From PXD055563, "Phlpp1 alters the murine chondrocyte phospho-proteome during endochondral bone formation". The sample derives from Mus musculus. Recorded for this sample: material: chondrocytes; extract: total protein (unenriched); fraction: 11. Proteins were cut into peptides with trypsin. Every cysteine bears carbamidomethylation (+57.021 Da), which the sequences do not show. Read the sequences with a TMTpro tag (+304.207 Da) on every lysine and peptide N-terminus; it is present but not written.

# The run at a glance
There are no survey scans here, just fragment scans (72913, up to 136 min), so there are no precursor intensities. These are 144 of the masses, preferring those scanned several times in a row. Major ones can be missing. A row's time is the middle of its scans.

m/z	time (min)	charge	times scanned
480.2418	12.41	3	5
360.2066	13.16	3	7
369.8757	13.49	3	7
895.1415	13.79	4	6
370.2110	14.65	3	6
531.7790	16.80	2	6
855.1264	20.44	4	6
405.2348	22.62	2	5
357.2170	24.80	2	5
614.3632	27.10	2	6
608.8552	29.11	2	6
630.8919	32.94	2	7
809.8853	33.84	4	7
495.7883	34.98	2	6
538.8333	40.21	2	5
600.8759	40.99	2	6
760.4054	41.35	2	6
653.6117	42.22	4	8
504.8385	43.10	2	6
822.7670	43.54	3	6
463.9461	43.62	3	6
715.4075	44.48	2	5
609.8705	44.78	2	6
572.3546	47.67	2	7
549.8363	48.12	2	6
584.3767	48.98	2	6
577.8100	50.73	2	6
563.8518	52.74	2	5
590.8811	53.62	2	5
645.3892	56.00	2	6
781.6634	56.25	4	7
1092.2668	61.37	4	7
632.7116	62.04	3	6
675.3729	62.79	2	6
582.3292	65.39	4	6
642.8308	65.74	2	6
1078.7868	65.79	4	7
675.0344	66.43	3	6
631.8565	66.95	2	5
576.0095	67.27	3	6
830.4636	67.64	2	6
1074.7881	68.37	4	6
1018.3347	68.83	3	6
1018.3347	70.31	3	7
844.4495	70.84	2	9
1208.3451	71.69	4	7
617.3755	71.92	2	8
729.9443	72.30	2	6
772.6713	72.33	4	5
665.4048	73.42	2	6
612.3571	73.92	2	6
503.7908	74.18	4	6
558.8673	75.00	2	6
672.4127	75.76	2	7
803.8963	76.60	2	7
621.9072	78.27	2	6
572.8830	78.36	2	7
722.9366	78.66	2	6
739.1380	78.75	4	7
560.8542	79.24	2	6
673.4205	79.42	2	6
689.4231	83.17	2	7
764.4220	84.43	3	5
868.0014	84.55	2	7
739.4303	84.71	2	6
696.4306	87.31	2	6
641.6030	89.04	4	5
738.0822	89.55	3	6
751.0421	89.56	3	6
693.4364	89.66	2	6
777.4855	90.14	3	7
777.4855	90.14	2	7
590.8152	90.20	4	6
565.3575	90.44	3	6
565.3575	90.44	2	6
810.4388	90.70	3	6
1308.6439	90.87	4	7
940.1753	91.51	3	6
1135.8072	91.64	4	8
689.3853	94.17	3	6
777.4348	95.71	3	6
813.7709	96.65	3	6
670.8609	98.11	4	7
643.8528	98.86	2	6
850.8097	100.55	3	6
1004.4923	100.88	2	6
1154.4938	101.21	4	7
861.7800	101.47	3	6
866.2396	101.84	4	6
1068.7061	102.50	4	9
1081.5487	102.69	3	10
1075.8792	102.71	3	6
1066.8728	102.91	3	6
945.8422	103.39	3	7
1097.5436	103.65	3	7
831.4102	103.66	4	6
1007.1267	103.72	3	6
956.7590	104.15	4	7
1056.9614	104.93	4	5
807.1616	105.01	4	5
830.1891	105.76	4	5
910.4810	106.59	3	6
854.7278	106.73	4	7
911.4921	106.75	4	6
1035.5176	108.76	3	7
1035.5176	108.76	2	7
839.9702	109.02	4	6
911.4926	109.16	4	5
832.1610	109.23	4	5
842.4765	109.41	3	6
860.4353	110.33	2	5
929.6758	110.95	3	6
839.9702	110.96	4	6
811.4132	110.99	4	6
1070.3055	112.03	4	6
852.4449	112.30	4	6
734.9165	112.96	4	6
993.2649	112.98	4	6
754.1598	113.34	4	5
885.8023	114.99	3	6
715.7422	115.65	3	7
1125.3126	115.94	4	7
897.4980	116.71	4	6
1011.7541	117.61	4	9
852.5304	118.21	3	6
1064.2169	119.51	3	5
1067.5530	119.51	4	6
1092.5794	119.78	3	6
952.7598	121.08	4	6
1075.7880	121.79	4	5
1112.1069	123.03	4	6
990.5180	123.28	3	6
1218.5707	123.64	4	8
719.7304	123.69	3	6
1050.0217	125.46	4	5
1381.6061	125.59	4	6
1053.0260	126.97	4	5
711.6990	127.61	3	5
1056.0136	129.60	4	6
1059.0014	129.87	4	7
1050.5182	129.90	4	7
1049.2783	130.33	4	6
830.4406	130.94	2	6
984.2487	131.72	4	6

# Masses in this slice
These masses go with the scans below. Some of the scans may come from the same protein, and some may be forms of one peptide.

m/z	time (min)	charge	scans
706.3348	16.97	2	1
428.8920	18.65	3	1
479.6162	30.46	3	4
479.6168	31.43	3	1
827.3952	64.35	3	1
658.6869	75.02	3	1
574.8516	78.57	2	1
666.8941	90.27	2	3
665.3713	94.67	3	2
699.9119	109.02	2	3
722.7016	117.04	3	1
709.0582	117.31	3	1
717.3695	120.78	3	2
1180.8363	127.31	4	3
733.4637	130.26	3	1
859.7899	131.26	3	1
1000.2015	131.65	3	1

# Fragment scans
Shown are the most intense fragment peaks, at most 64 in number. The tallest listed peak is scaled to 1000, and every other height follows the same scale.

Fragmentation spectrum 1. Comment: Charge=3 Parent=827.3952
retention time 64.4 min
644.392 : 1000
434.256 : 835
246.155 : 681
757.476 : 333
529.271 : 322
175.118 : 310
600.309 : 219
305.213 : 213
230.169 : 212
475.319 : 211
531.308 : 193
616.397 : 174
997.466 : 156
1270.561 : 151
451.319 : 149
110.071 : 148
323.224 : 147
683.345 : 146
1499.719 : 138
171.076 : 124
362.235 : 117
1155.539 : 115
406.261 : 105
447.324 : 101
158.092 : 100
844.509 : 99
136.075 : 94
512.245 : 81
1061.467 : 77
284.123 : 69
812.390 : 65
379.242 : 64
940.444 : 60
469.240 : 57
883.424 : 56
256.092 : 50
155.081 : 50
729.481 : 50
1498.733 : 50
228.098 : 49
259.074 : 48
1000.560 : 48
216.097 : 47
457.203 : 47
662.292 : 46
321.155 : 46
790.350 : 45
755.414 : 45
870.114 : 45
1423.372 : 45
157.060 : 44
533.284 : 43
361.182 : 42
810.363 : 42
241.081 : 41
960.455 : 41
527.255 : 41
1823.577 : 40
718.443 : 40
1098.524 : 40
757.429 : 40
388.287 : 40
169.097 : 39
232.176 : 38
Shortlist:
* EPLLSSSENGTGGAEM[Oxidation]APADAR, probability 90%
From: Rho guanine nucleotide exchange factor 1 (Arhgef1, Q61210)
Interpreted peaks:
158.09	y1-NH3
169.10	AP internal
175.12	y1
216.10	GTG internal
246.16	y2
284.12	PAD internal
305.21	whole tag
361.18	y3
406.26	a1
434.26	b1
512.25	y5-NH3
529.27	y5
531.31	b2
600.31	y6
616.40	a3
644.39	b3
683.35	y7-CH4SO
729.48	a4
757.48	b4
812.39	y8-CH4SO
844.51	b5
883.42	y9-CH4SO
940.44	y10-CH4SO
997.47	y11-CH4SO
1000.56	b7-H2O
1061.47	y11
1155.54	y13-CH4SO

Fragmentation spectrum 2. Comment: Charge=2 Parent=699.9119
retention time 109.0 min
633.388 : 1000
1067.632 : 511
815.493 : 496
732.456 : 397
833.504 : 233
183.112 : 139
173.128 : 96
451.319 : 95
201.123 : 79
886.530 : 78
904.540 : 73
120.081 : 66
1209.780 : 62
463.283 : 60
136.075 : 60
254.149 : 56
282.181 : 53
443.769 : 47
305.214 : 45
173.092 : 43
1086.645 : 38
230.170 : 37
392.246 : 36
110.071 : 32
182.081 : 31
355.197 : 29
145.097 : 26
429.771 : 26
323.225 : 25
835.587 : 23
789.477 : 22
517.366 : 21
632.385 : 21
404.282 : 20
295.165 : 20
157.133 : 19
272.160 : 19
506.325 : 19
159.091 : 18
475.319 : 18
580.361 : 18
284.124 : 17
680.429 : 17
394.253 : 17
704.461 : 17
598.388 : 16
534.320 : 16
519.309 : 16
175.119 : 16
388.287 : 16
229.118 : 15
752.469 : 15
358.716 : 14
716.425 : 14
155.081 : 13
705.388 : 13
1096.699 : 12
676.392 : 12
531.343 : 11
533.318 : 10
Shortlist:
* SAAVVTAISLY, probability 99%
From: Rho guanine nucleotide exchange factor 1 (Arhgef1, Q61210)
Interpreted peaks:
136.08	Y immonium
145.10	TA-CO internal
155.08	TA-H2O internal
173.09	TA internal
173.13	VT-CO internal
182.08	y1
183.11	VT-H2O internal
201.12	VT internal
254.15	VTA-H2O internal
272.16	VTA internal
295.17	y2
305.21	whole tag
392.25	b1
463.28	b2
506.33	a3
534.32	b3
633.39	b4
704.46	a5
732.46	b5
815.49	b6-H2O
833.50	b6
886.53	b7-H2O
904.54	b7
1086.65	b9-H2O

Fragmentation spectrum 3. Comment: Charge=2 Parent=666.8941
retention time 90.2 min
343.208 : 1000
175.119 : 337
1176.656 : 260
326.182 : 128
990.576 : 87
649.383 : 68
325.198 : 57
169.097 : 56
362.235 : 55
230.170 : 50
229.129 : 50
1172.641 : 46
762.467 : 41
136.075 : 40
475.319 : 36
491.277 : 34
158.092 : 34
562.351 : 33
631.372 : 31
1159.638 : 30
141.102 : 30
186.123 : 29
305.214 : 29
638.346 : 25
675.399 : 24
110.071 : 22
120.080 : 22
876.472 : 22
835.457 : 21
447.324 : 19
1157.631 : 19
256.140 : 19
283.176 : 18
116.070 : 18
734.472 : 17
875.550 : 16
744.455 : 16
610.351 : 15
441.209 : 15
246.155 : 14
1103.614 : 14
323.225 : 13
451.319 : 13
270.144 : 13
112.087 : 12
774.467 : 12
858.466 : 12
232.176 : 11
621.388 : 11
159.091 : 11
Shortlist:
* GLSSILDPAR, probability 99%
From: Rho guanine nucleotide exchange factor 1 (Arhgef1, Q61210)
Interpreted peaks:
112.09	R-NH3 immonium
141.10	PA-CO internal
158.09	y1-NH3
169.10	PA internal
175.12	y1
229.13	y2-NH3
246.16	y2
305.21	whole tag
325.20	y3-H2O
326.18	y3-NH3
343.21	y3
362.24	b1
441.21	y4-NH3
447.32	a2
475.32	b2
562.35	b3
621.39	a4
631.37	b4-H2O
649.38	b4
734.47	a5
744.46	b5-H2O
762.47	b5
858.47	y8
875.55	b6
990.58	b7

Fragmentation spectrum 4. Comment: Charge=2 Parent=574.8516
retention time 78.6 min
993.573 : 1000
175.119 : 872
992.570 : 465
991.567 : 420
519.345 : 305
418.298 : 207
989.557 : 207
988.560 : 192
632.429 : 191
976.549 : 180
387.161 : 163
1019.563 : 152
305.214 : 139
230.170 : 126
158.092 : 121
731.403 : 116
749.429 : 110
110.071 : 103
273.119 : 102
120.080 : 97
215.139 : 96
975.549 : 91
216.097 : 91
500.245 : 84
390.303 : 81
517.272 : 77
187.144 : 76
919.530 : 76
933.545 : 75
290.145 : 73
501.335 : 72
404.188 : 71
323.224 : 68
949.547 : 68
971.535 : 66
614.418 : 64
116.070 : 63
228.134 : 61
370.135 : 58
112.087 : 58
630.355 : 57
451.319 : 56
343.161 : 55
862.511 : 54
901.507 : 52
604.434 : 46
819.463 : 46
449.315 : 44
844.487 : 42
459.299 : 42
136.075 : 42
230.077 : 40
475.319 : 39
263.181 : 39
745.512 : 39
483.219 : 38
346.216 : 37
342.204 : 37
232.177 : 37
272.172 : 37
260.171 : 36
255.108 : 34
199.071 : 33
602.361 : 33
Shortlist:
* LTILNDR, probability 99%
From: Nck-associated protein 1 (Nckap1, P28660) (or a close relative)
Interpreted peaks:
112.09	R-NH3 immonium
158.09	y1-NH3
175.12	y1
273.12	y2-NH3
290.15	y2
305.21	whole tag
343.16	LND internal
387.16	y3-NH3
390.30	a1
404.19	y3
418.30	b1
500.25	y4-NH3
501.34	b2-H2O
517.27	y4
519.35	b2
604.43	a3
614.42	b3-H2O
630.36	y5
632.43	b3
731.40	y6
745.51	b4

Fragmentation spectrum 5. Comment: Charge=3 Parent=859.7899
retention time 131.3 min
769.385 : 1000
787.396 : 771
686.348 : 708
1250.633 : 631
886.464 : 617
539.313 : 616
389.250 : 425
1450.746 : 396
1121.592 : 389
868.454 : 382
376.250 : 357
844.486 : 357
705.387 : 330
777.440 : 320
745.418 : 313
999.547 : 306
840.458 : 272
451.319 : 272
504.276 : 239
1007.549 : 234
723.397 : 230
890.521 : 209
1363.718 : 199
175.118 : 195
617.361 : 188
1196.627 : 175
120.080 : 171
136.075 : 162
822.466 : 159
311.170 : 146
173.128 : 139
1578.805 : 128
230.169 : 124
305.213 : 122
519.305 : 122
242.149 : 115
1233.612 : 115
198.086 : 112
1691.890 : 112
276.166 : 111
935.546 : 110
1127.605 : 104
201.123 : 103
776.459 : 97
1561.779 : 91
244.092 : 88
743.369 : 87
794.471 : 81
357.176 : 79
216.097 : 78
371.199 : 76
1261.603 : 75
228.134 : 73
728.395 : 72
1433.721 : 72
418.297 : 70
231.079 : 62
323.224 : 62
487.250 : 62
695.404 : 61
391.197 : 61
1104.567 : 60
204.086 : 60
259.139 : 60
Shortlist:
* AYM[Oxidation]TVLQSIENYVQIDITR, probability 99%
From: Nck-associated protein 1 (Nckap1, P28660)
Interpreted peaks:
136.08	Y immonium
173.13	TV-CO internal
175.12	y1
198.09	QS-H2O internal
201.12	TV internal
216.10	QS internal
228.13	VQ internal
242.15	LQ internal
244.09	EN internal
259.14	y2-NH3
276.17	y2
305.21	whole tag
357.18	IEN internal
376.25	b1
389.25	y3
391.20	YVQ internal
487.25	y4-NH3
504.28	y4
539.31	b2
617.36	y5
686.35	b3
723.40	b4-CH4SO
728.40	y6-NH3
745.42	y6
769.39	b4-H2O
787.40	b4
822.47	b5-CH4SO
844.49	y7
868.45	b5-H2O
886.46	b5
935.55	b6-CH4SO
999.55	b6
1007.55	y8
1104.57	y9-NH3
1121.59	y9
1127.61	b7
1196.63	b8-H2O
1233.61	y10-NH3
1250.63	y10
1363.72	y11
1433.72	y12-NH3
1450.75	y12
1561.78	y13-NH3
1578.81	y13
1691.89	y14

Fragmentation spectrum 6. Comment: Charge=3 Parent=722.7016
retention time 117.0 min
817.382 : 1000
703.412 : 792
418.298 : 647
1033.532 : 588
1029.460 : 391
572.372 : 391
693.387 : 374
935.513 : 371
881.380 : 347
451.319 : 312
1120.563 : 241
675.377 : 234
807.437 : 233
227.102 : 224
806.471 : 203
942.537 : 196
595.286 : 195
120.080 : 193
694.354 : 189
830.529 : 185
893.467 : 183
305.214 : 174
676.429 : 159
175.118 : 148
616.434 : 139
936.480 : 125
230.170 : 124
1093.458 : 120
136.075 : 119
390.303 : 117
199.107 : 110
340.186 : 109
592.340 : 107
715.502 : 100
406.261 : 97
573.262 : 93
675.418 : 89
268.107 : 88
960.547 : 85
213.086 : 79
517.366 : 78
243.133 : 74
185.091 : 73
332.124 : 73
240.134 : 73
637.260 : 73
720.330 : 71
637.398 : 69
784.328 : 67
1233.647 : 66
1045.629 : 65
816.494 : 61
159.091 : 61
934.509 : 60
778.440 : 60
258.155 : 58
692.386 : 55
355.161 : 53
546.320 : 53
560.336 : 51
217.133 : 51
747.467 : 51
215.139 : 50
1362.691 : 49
Shortlist:
* LPGMIGSLPDPFGEEM[Oxidation]R, probability 99%
From: Acid ceramidase (Asah1, Q9WV54)
Interpreted peaks:
120.08	F immonium
175.12	y1
258.16	y2-CH4SO
305.21	whole tag
390.30	a1
418.30	b1
572.37	b3
573.26	y5-CH4SO
637.26	y5
675.42	a4
703.41	b4
720.33	y6-CH4SO
784.33	y6
816.49	b5
817.38	y7-CH4SO
881.38	y7
942.54	b7-H2O
960.55	b7
1029.46	y9-CH4SO
1093.46	y9
Likely co-fragmented peptide: TWTLELSPELVSMTTR/3 at m/z 723.39, with b2 592.34, y5 595.29, b3 693.39, y6 694.35, b4 806.47, y7 807.44, b5 935.51, y8 936.48, y9 1033.53, y10 1120.56, y11 1233.65, y12 1362.69

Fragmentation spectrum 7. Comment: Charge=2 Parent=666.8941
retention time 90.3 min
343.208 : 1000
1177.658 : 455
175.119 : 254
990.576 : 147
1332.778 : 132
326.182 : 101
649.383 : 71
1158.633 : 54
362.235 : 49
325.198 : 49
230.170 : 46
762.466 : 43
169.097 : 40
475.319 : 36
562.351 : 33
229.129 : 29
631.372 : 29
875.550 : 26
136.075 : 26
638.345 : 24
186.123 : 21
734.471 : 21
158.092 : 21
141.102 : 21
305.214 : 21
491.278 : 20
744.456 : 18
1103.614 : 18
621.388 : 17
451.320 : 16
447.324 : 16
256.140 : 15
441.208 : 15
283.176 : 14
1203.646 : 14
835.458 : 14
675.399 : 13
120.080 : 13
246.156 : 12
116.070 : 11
Same precursor as scan 3 and at about the same time. Recurring here: scan 3's b3, b4, b5, b6, b7, y1, y2 and y3.
Shortlist:
* GLSSILDPAR, probability 99%
From: Rho guanine nucleotide exchange factor 1 (Arhgef1, Q61210)
Interpreted peaks:
141.10	PA-CO internal
158.09	y1-NH3
169.10	PA internal
175.12	y1
229.13	y2-NH3
246.16	y2
305.21	whole tag
325.20	y3-H2O
326.18	y3-NH3
343.21	y3
362.24	b1
441.21	y4-NH3
447.32	a2
475.32	b2
562.35	b3
621.39	a4
631.37	b4-H2O
649.38	b4
734.47	a5
744.46	b5-H2O
762.47	b5
875.55	b6
990.58	b7
1332.78	p

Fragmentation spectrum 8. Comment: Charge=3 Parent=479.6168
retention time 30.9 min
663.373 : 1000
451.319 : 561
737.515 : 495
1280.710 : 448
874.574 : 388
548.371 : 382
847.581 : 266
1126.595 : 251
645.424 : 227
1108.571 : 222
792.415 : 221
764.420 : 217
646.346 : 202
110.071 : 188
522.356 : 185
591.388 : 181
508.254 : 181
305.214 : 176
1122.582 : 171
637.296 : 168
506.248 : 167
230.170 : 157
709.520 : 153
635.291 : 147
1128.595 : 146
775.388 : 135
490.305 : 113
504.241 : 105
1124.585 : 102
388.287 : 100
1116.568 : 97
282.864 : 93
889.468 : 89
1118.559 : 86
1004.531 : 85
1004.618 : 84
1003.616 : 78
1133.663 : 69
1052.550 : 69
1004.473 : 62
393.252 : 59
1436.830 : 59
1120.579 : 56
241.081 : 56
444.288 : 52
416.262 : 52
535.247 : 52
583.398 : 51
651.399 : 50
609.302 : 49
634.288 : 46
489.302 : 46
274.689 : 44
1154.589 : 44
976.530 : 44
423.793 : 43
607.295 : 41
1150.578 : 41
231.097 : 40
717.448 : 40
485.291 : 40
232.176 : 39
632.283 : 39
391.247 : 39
Shortlist:
* RSDEPPK, probability 95%
From: Rho guanine nucleotide exchange factor 1 (Arhgef1, Q61210)
Interpreted peaks:
274.69	y2++
305.21	whole tag
451.32	y1
548.37	y2
645.42	y3
646.35	b3-NH3
663.37	b3
764.42	a4
775.39	b4-NH3
792.42	b4
889.47	b5
976.53	y6
1436.83	p

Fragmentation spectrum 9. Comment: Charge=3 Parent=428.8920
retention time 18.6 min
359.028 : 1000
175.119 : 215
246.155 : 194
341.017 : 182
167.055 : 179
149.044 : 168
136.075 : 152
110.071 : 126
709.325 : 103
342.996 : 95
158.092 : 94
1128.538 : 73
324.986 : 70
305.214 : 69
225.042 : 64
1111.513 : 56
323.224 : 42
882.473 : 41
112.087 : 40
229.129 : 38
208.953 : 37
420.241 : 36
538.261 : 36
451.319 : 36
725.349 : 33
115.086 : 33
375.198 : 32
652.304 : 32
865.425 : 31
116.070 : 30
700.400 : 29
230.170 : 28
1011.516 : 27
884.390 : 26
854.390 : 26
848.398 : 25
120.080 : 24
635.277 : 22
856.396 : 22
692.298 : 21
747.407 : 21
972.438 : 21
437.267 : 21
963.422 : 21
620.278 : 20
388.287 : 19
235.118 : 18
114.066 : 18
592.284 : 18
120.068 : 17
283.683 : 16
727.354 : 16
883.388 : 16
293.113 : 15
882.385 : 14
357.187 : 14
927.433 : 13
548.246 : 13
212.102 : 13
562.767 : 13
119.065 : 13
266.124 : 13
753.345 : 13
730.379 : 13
Shortlist:
* DRGNYEAR, probability 99%
From: Rho guanine nucleotide exchange factor 1 (Arhgef1, Q61210)
Interpreted peaks:
112.09	R-NH3 immonium
136.08	Y immonium
158.09	y1-NH3
175.12	y1
229.13	y2-NH3
246.16	y2
305.21	whole tag
357.19	y3-H2O
375.20	y3
420.24	b1
538.26	y4
635.28	y5-NH3
652.30	y5
692.30	y6-NH3
709.33	y6
730.38	b4-NH3
747.41	b4
848.40	y7-NH3
865.43	y7

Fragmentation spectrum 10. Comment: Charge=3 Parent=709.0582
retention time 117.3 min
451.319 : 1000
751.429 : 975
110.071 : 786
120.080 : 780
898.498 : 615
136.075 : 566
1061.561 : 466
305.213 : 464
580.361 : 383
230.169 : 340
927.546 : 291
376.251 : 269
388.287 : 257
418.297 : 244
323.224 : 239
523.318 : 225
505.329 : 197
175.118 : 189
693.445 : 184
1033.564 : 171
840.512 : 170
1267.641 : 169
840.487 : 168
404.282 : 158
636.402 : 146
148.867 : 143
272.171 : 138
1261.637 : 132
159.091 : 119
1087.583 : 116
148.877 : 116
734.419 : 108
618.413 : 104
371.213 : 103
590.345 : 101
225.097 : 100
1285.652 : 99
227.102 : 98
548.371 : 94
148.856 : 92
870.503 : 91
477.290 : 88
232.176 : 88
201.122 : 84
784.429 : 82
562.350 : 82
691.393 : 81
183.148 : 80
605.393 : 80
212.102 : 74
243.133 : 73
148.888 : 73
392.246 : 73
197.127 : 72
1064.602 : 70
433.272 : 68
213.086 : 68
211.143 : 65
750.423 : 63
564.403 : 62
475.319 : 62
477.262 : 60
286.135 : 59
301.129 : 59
Shortlist:
* AFLDFYHSFLEK, probability 99%
From: Rho guanine nucleotide exchange factor 1 (Arhgef1, Q61210)
Interpreted peaks:
110.07	H immonium
120.08	F immonium
136.08	Y immonium
225.10	HS internal
243.13	LE internal
301.13	YH internal
305.21	whole tag
376.25	b1
451.32	y1
523.32	b2
562.35	y2-H2O
580.36	y2
636.40	b3
693.45	y3
751.43	b4
840.51	y4
870.50	a5
898.50	b5
927.55	y5
1033.56	a6
1061.56	b6
1064.60	y6
1267.64	b8-H2O
1285.65	b8

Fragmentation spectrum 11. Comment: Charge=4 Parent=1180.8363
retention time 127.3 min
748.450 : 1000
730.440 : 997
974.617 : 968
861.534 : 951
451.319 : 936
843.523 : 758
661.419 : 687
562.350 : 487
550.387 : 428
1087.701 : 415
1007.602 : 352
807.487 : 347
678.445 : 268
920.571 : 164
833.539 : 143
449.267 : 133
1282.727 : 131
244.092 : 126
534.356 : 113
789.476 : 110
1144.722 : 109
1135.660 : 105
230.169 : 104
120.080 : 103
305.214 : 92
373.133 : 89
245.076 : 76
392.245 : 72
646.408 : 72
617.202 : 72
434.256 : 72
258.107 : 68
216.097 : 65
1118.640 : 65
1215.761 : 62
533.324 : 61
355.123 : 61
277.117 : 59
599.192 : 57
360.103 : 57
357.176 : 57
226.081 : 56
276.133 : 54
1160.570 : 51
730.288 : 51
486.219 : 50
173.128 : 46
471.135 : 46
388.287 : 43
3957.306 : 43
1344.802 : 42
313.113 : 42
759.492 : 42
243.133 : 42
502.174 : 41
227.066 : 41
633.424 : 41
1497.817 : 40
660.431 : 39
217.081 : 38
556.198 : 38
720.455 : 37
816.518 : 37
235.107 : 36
Shortlist:
* SGLVSIIIGAEDEDFENELEANSEDQNSQFQSLEQVK, probability 99%
From: Rho guanine nucleotide exchange factor 1 (Arhgef1, Q61210)
Interpreted peaks:
120.08	F immonium
216.10	SQ internal
217.08	SE internal
226.08	EN-H2O internal
227.07	ED-H2O internal
243.13	EL internal
244.09	EN internal
245.08	ED internal
258.11	EQ internal
276.13	QF internal
277.12	FE internal
305.21	whole tag
355.12	ENE-H2O internal
357.18	NEL internal
360.10	DED internal
373.13	ENE internal
392.25	b1
449.27	b2
451.32	y1
486.22	ENEL internal
534.36	a3
550.39	y2
562.35	b3
633.42	a4
660.43	y3-H2O
661.42	b4
678.45	y3
720.46	a5
730.44	b5-H2O
748.45	b5
789.48	y4-H2O
807.49	y4
833.54	a6
843.52	b6-H2O
861.53	b6
920.57	y5
974.62	b7
1007.60	y6
1087.70	b8
1118.64	y7-NH3
1135.66	y7
1144.72	b9
1215.76	b10
1282.73	y8
1344.80	b11
1497.82	y10

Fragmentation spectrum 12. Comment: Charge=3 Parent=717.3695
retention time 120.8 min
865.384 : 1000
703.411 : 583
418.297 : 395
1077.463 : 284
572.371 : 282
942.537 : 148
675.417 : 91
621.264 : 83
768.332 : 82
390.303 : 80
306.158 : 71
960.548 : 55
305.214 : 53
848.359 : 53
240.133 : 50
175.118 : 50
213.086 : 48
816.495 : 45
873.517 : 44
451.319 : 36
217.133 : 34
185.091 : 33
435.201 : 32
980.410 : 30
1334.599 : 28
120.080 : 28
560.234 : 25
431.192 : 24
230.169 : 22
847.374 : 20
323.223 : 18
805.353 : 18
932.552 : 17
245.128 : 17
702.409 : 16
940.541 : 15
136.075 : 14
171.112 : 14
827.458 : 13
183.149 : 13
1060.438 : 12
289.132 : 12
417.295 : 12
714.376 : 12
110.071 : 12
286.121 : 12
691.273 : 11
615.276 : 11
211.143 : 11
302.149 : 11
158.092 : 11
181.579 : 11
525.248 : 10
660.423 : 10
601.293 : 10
Compared with scan 6, the neutral mass is about 16.00 Da lighter. Shared peaks include scan 6's b1, b3, b4, b5, b7 and y1. Shifted by that mass: that scan's y5 to 621.26, y6 to 768.33, y7 to 865.38, y9 to 1077.46.
Shortlist:
* LPGMIGSLPDPFGEEMR, probability 99%
From: Acid ceramidase (Asah1, Q9WV54)
Interpreted peaks:
120.08	F immonium
158.09	y1-NH3
171.11	IG internal
175.12	y1
183.15	LP-CO internal
185.09	PD-CO internal
211.14	LP internal
213.09	PD internal
217.13	PF-CO internal
245.13	PF internal
286.12	PGM internal
289.13	y2-NH3
302.15	PFG internal
305.21	whole tag
306.16	y2
390.30	a1
418.30	b1
431.19	PFGE internal
435.20	y3
560.23	PFGEE internal
572.37	b3
621.26	y5
675.42	a4
691.27	PFGEEM internal
703.41	b4
768.33	y6
816.50	b5
847.37	y7-H2O
848.36	y7-NH3
865.38	y7
873.52	b6
932.55	a7
942.54	b7-H2O
960.55	b7
980.41	y8
1060.44	y9-NH3
1077.46	y9
1334.60	y12

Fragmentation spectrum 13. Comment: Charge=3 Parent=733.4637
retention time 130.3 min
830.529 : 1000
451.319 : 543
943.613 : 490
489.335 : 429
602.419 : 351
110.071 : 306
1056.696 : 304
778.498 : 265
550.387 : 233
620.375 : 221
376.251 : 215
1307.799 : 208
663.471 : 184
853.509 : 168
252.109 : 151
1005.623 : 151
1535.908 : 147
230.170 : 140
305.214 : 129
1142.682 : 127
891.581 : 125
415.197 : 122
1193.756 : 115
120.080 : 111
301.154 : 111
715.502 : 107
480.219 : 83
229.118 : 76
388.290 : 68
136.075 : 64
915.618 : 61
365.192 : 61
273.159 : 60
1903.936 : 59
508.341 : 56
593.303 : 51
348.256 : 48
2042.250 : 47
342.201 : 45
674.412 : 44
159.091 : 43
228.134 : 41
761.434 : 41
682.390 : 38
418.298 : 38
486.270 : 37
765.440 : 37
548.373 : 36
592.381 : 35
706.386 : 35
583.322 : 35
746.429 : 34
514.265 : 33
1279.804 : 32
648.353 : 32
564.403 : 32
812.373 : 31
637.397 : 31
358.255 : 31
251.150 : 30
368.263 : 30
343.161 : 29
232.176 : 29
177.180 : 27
Shortlist:
* ALILDIIHNIDIVK, probability 99%
From: Cytoplasmic dynein 2 heavy chain 1 (Dync2h1, Q45VK7)
Interpreted peaks:
110.07	H immonium
228.13	NI internal
229.12	LD internal
251.15	IH internal
252.11	HN internal
305.21	whole tag
342.20	ILD internal
343.16	NID internal
348.26	a1
365.19	IHN internal
376.25	b1
451.32	y1
480.22	HNID internal
489.34	b2
550.39	y2
602.42	b3
663.47	y3
715.50	b4
778.50	y4
830.53	b5
891.58	y5
915.62	a6
943.61	b6
1005.62	y6
1056.70	b7
1142.68	y7
1193.76	b8
1279.80	a9
1307.80	b9
1535.91	b11

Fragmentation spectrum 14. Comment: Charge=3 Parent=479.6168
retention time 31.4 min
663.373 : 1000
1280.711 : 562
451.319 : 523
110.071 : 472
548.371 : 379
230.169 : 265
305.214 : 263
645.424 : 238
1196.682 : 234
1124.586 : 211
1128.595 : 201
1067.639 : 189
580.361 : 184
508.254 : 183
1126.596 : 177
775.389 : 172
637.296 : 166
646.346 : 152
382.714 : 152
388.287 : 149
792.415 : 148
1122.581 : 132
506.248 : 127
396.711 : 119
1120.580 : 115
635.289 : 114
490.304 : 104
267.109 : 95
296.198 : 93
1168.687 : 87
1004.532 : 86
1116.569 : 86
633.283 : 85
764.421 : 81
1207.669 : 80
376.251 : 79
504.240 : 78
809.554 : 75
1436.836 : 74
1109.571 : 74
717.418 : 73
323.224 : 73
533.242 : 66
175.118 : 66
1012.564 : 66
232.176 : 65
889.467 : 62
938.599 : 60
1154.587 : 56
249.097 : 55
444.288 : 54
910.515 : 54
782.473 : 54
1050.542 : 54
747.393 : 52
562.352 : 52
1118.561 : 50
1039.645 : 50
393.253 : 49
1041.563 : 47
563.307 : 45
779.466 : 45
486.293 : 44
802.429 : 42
The same precursor as scan 8. Recurring here: that scan's b3, b4, b5, y1, y2 and y3.
Shortlist:
* RSDEPPK, probability 90%
From: Rho guanine nucleotide exchange factor 1 (Arhgef1, Q61210)
Interpreted peaks:
305.21	whole tag
396.71	b4++
451.32	y1
548.37	y2
645.42	y3
646.35	b3-NH3
663.37	b3
764.42	a4
775.39	b4-NH3
792.42	b4
889.47	b5
1436.84	p

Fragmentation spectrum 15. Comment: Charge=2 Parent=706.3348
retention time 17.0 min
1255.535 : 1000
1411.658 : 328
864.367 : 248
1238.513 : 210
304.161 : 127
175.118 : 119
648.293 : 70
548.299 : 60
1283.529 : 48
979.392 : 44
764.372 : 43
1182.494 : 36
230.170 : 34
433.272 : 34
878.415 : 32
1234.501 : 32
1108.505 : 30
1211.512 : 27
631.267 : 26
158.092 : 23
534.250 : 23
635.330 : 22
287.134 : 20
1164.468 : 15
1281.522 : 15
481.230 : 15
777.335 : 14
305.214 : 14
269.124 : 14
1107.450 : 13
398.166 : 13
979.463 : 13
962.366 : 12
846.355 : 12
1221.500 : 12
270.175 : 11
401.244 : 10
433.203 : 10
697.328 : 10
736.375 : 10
Shortlist:
* QDSENTEER, probability 99%
From: Cytoplasmic dynein 2 heavy chain 1 (Dync2h1, Q45VK7)
Interpreted peaks:
158.09	y1-NH3
175.12	y1
287.13	y2-NH3
304.16	y2
305.21	whole tag
433.20	y3
433.27	b1
534.25	y4
548.30	b2
631.27	y5-NH3
635.33	b3
648.29	y5
697.33	p-H2O++
736.38	a4
764.37	b4
777.34	y6
846.36	y7-H2O
864.37	y7
878.42	b5
962.37	y8-NH3
979.39	y8
979.46	b6
1108.51	b7
1411.66	p

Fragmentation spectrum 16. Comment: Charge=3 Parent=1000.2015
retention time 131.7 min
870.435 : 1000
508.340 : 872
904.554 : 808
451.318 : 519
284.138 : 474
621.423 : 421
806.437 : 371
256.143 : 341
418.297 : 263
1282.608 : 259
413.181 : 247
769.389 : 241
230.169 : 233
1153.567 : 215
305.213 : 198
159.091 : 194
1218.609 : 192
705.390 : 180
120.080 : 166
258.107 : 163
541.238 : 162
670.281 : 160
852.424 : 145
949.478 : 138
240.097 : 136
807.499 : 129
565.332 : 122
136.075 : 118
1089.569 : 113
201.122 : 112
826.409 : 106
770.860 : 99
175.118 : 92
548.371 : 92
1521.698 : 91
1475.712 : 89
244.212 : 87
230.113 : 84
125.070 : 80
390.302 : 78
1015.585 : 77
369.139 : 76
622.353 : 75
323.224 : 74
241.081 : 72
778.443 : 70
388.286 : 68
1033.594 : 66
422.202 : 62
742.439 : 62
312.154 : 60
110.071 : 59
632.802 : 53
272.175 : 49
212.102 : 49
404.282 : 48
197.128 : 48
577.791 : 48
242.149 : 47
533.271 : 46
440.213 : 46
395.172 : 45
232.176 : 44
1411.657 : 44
Shortlist:
* LM[Oxidation]GM[Oxidation]TPWEQELSLLEPWIGK, probability 99%
From: Rho guanine nucleotide exchange factor 1 (Arhgef1, Q61210)
Interpreted peaks:
159.09	W immonium
201.12	LS internal
230.11	EQ-CO internal
240.10	EQ-H2O internal
256.14	PW-CO internal
258.11	EQ internal
284.14	PW internal
305.21	whole tag
390.30	a1
395.17	PWE-H2O internal
413.18	PWE internal
418.30	b1
451.32	y1
508.34	y2
541.24	PWEQ internal
565.33	b2
621.42	y3
622.35	b3
670.28	PWEQE internal
705.39	b4-CH4SO
769.39	b4
806.44	b5-CH4SO
807.50	y4
852.42	b5-H2O
870.44	b5
904.55	y5
949.48	b6-H2O
1015.59	y6-H2O
1033.59	y6
1089.57	b7-CH4SO
1153.57	b7
1218.61	b8-CH4SO
1282.61	b8
1475.71	b10-CH4SO
1521.70	b10-H2O

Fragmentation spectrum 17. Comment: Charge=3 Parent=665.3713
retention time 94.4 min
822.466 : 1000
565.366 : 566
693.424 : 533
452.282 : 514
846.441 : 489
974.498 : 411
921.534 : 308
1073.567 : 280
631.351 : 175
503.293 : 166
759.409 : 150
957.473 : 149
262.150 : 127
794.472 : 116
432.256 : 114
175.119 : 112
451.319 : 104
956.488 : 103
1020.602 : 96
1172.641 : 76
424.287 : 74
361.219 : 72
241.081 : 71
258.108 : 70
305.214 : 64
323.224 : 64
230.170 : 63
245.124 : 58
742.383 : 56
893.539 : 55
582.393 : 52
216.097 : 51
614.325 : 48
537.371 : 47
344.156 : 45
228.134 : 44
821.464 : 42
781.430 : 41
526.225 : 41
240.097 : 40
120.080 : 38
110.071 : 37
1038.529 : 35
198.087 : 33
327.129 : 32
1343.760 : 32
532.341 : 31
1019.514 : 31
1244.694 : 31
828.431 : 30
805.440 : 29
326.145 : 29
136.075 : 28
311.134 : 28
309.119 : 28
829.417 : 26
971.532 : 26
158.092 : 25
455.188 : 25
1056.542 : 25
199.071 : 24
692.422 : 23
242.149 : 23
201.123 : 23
Shortlist:
* FIQEVVQSQQAAVSR, probability 99%
From: Rho guanine nucleotide exchange factor 1 (Arhgef1, Q61210)
Interpreted peaks:
120.08	F immonium
158.09	y1-NH3
175.12	y1
198.09	QS-H2O internal
216.10	QS internal
228.13	VQ internal
240.10	QE-H2O internal
242.15	IQ internal
245.12	y2-NH3
258.11	QE internal
262.15	y2
305.21	whole tag
326.15	QSQ-H2O internal
344.16	QSQ internal
361.22	y3
424.29	a1
432.26	y4
452.28	b1
503.29	y5
537.37	a2
565.37	b2
614.33	y6-NH3
631.35	y6
693.42	b3
742.38	y7-NH3
759.41	y7
794.47	a4
805.44	b4-NH3
822.47	b4
828.43	y8-H2O
829.42	y8-NH3
846.44	y8
893.54	a5
921.53	b5
956.49	y9-H2O
957.47	y9-NH3
974.50	y9
1020.60	b6
1056.54	y10-NH3
1073.57	y10
1172.64	y11

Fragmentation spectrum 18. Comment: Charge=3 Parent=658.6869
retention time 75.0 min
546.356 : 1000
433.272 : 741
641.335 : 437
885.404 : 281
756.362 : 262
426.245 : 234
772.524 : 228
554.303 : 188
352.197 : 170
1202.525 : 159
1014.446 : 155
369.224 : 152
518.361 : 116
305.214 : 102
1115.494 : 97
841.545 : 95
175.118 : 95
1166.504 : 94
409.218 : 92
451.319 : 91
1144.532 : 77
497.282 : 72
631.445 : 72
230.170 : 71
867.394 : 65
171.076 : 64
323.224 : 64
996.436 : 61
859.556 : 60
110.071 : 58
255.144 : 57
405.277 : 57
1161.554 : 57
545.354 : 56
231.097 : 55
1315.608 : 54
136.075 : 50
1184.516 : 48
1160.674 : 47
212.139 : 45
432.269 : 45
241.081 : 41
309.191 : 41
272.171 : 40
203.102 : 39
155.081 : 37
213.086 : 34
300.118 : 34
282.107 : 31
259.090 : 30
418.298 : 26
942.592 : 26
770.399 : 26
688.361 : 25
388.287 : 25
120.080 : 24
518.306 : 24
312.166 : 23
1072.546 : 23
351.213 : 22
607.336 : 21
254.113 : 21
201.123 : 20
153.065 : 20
Shortlist:
* QILLSTEEDSGAGPPR, probability 99%
From: Rho guanine nucleotide exchange factor 1 (Arhgef1, Q61210)
Interpreted peaks:
155.08	GP internal
175.12	y1
201.12	LS internal
203.10	TE-CO internal
213.09	TE-H2O internal
231.10	TE internal
241.08	EE-H2O internal
255.14	y2-NH3
259.09	EE internal
272.17	y2
305.21	whole tag
312.17	y7-H2O++
351.21	y3-H2O
352.20	y3-NH3
369.22	y3
405.28	a1
409.22	y4-NH3
426.25	y4
433.27	b1
497.28	y5
518.36	a2
546.36	b2
554.30	y6
631.45	a3
641.34	y7
756.36	y8
772.52	b4
841.55	b5-H2O
859.56	b5
867.39	y9-H2O
885.40	y9
942.59	b6-H2O
996.44	y10-H2O
1014.45	y10
1115.49	y11
1184.52	y12-H2O
1202.53	y12
1315.61	y13

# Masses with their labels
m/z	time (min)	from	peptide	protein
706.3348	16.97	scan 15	QDSENTEER	Dync2h1
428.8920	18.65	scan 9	DRGNYEAR	Arhgef1
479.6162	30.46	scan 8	RSDEPPK	Arhgef1
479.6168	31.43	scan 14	RSDEPPK	Arhgef1
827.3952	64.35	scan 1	EPLLSSSENGTGGAEM[Oxidation]APADAR	Arhgef1
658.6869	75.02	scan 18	QILLSTEEDSGAGPPR	Arhgef1
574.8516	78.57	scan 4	LTILNDR	Nckap1 (or a close relative)
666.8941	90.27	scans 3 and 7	GLSSILDPAR	Arhgef1
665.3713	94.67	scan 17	FIQEVVQSQQAAVSR	Arhgef1
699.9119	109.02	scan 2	SAAVVTAISLY	Arhgef1
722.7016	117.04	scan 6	LPGMIGSLPDPFGEEM[Oxidation]R	Asah1
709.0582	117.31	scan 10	AFLDFYHSFLEK	Arhgef1
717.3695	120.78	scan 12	LPGMIGSLPDPFGEEMR	Asah1
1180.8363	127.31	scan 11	SGLVSIIIGAEDEDFENELEANSEDQNSQFQSLEQVK	Arhgef1
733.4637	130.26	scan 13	ALILDIIHNIDIVK	Dync2h1
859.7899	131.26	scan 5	AYM[Oxidation]TVLQSIENYVQIDITR	Nckap1
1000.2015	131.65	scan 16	LM[Oxidation]GM[Oxidation]TPWEQELSLLEPWIGK	Arhgef1

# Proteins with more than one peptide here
- Scans 1, 2, 3, 7, 8, 9, 10, 11, 14, 16, 17 and 18: 10 peptides of Rho guanine nucleotide exchange factor 1 (Arhgef1, Q61210). These scans cover residues 15-51, 93-104, 136-150, 160-187, 213-223, 252-258, 262-271, 781-802 and 835-850 of its 920 residues.
- Scans 4 and 5: 2 peptides of Nck-associated protein 1 (Nckap1, P28660). These scans cover residues 17-23 and 745-763 of its 1128 residues. 1 of the peptides could also come from a close relative.
- Scans 13 and 15: 2 peptides of Cytoplasmic dynein 2 heavy chain 1 (Dync2h1, Q45VK7). These scans cover residues 1598-1611 and 3534-3542 of its 4306 residues.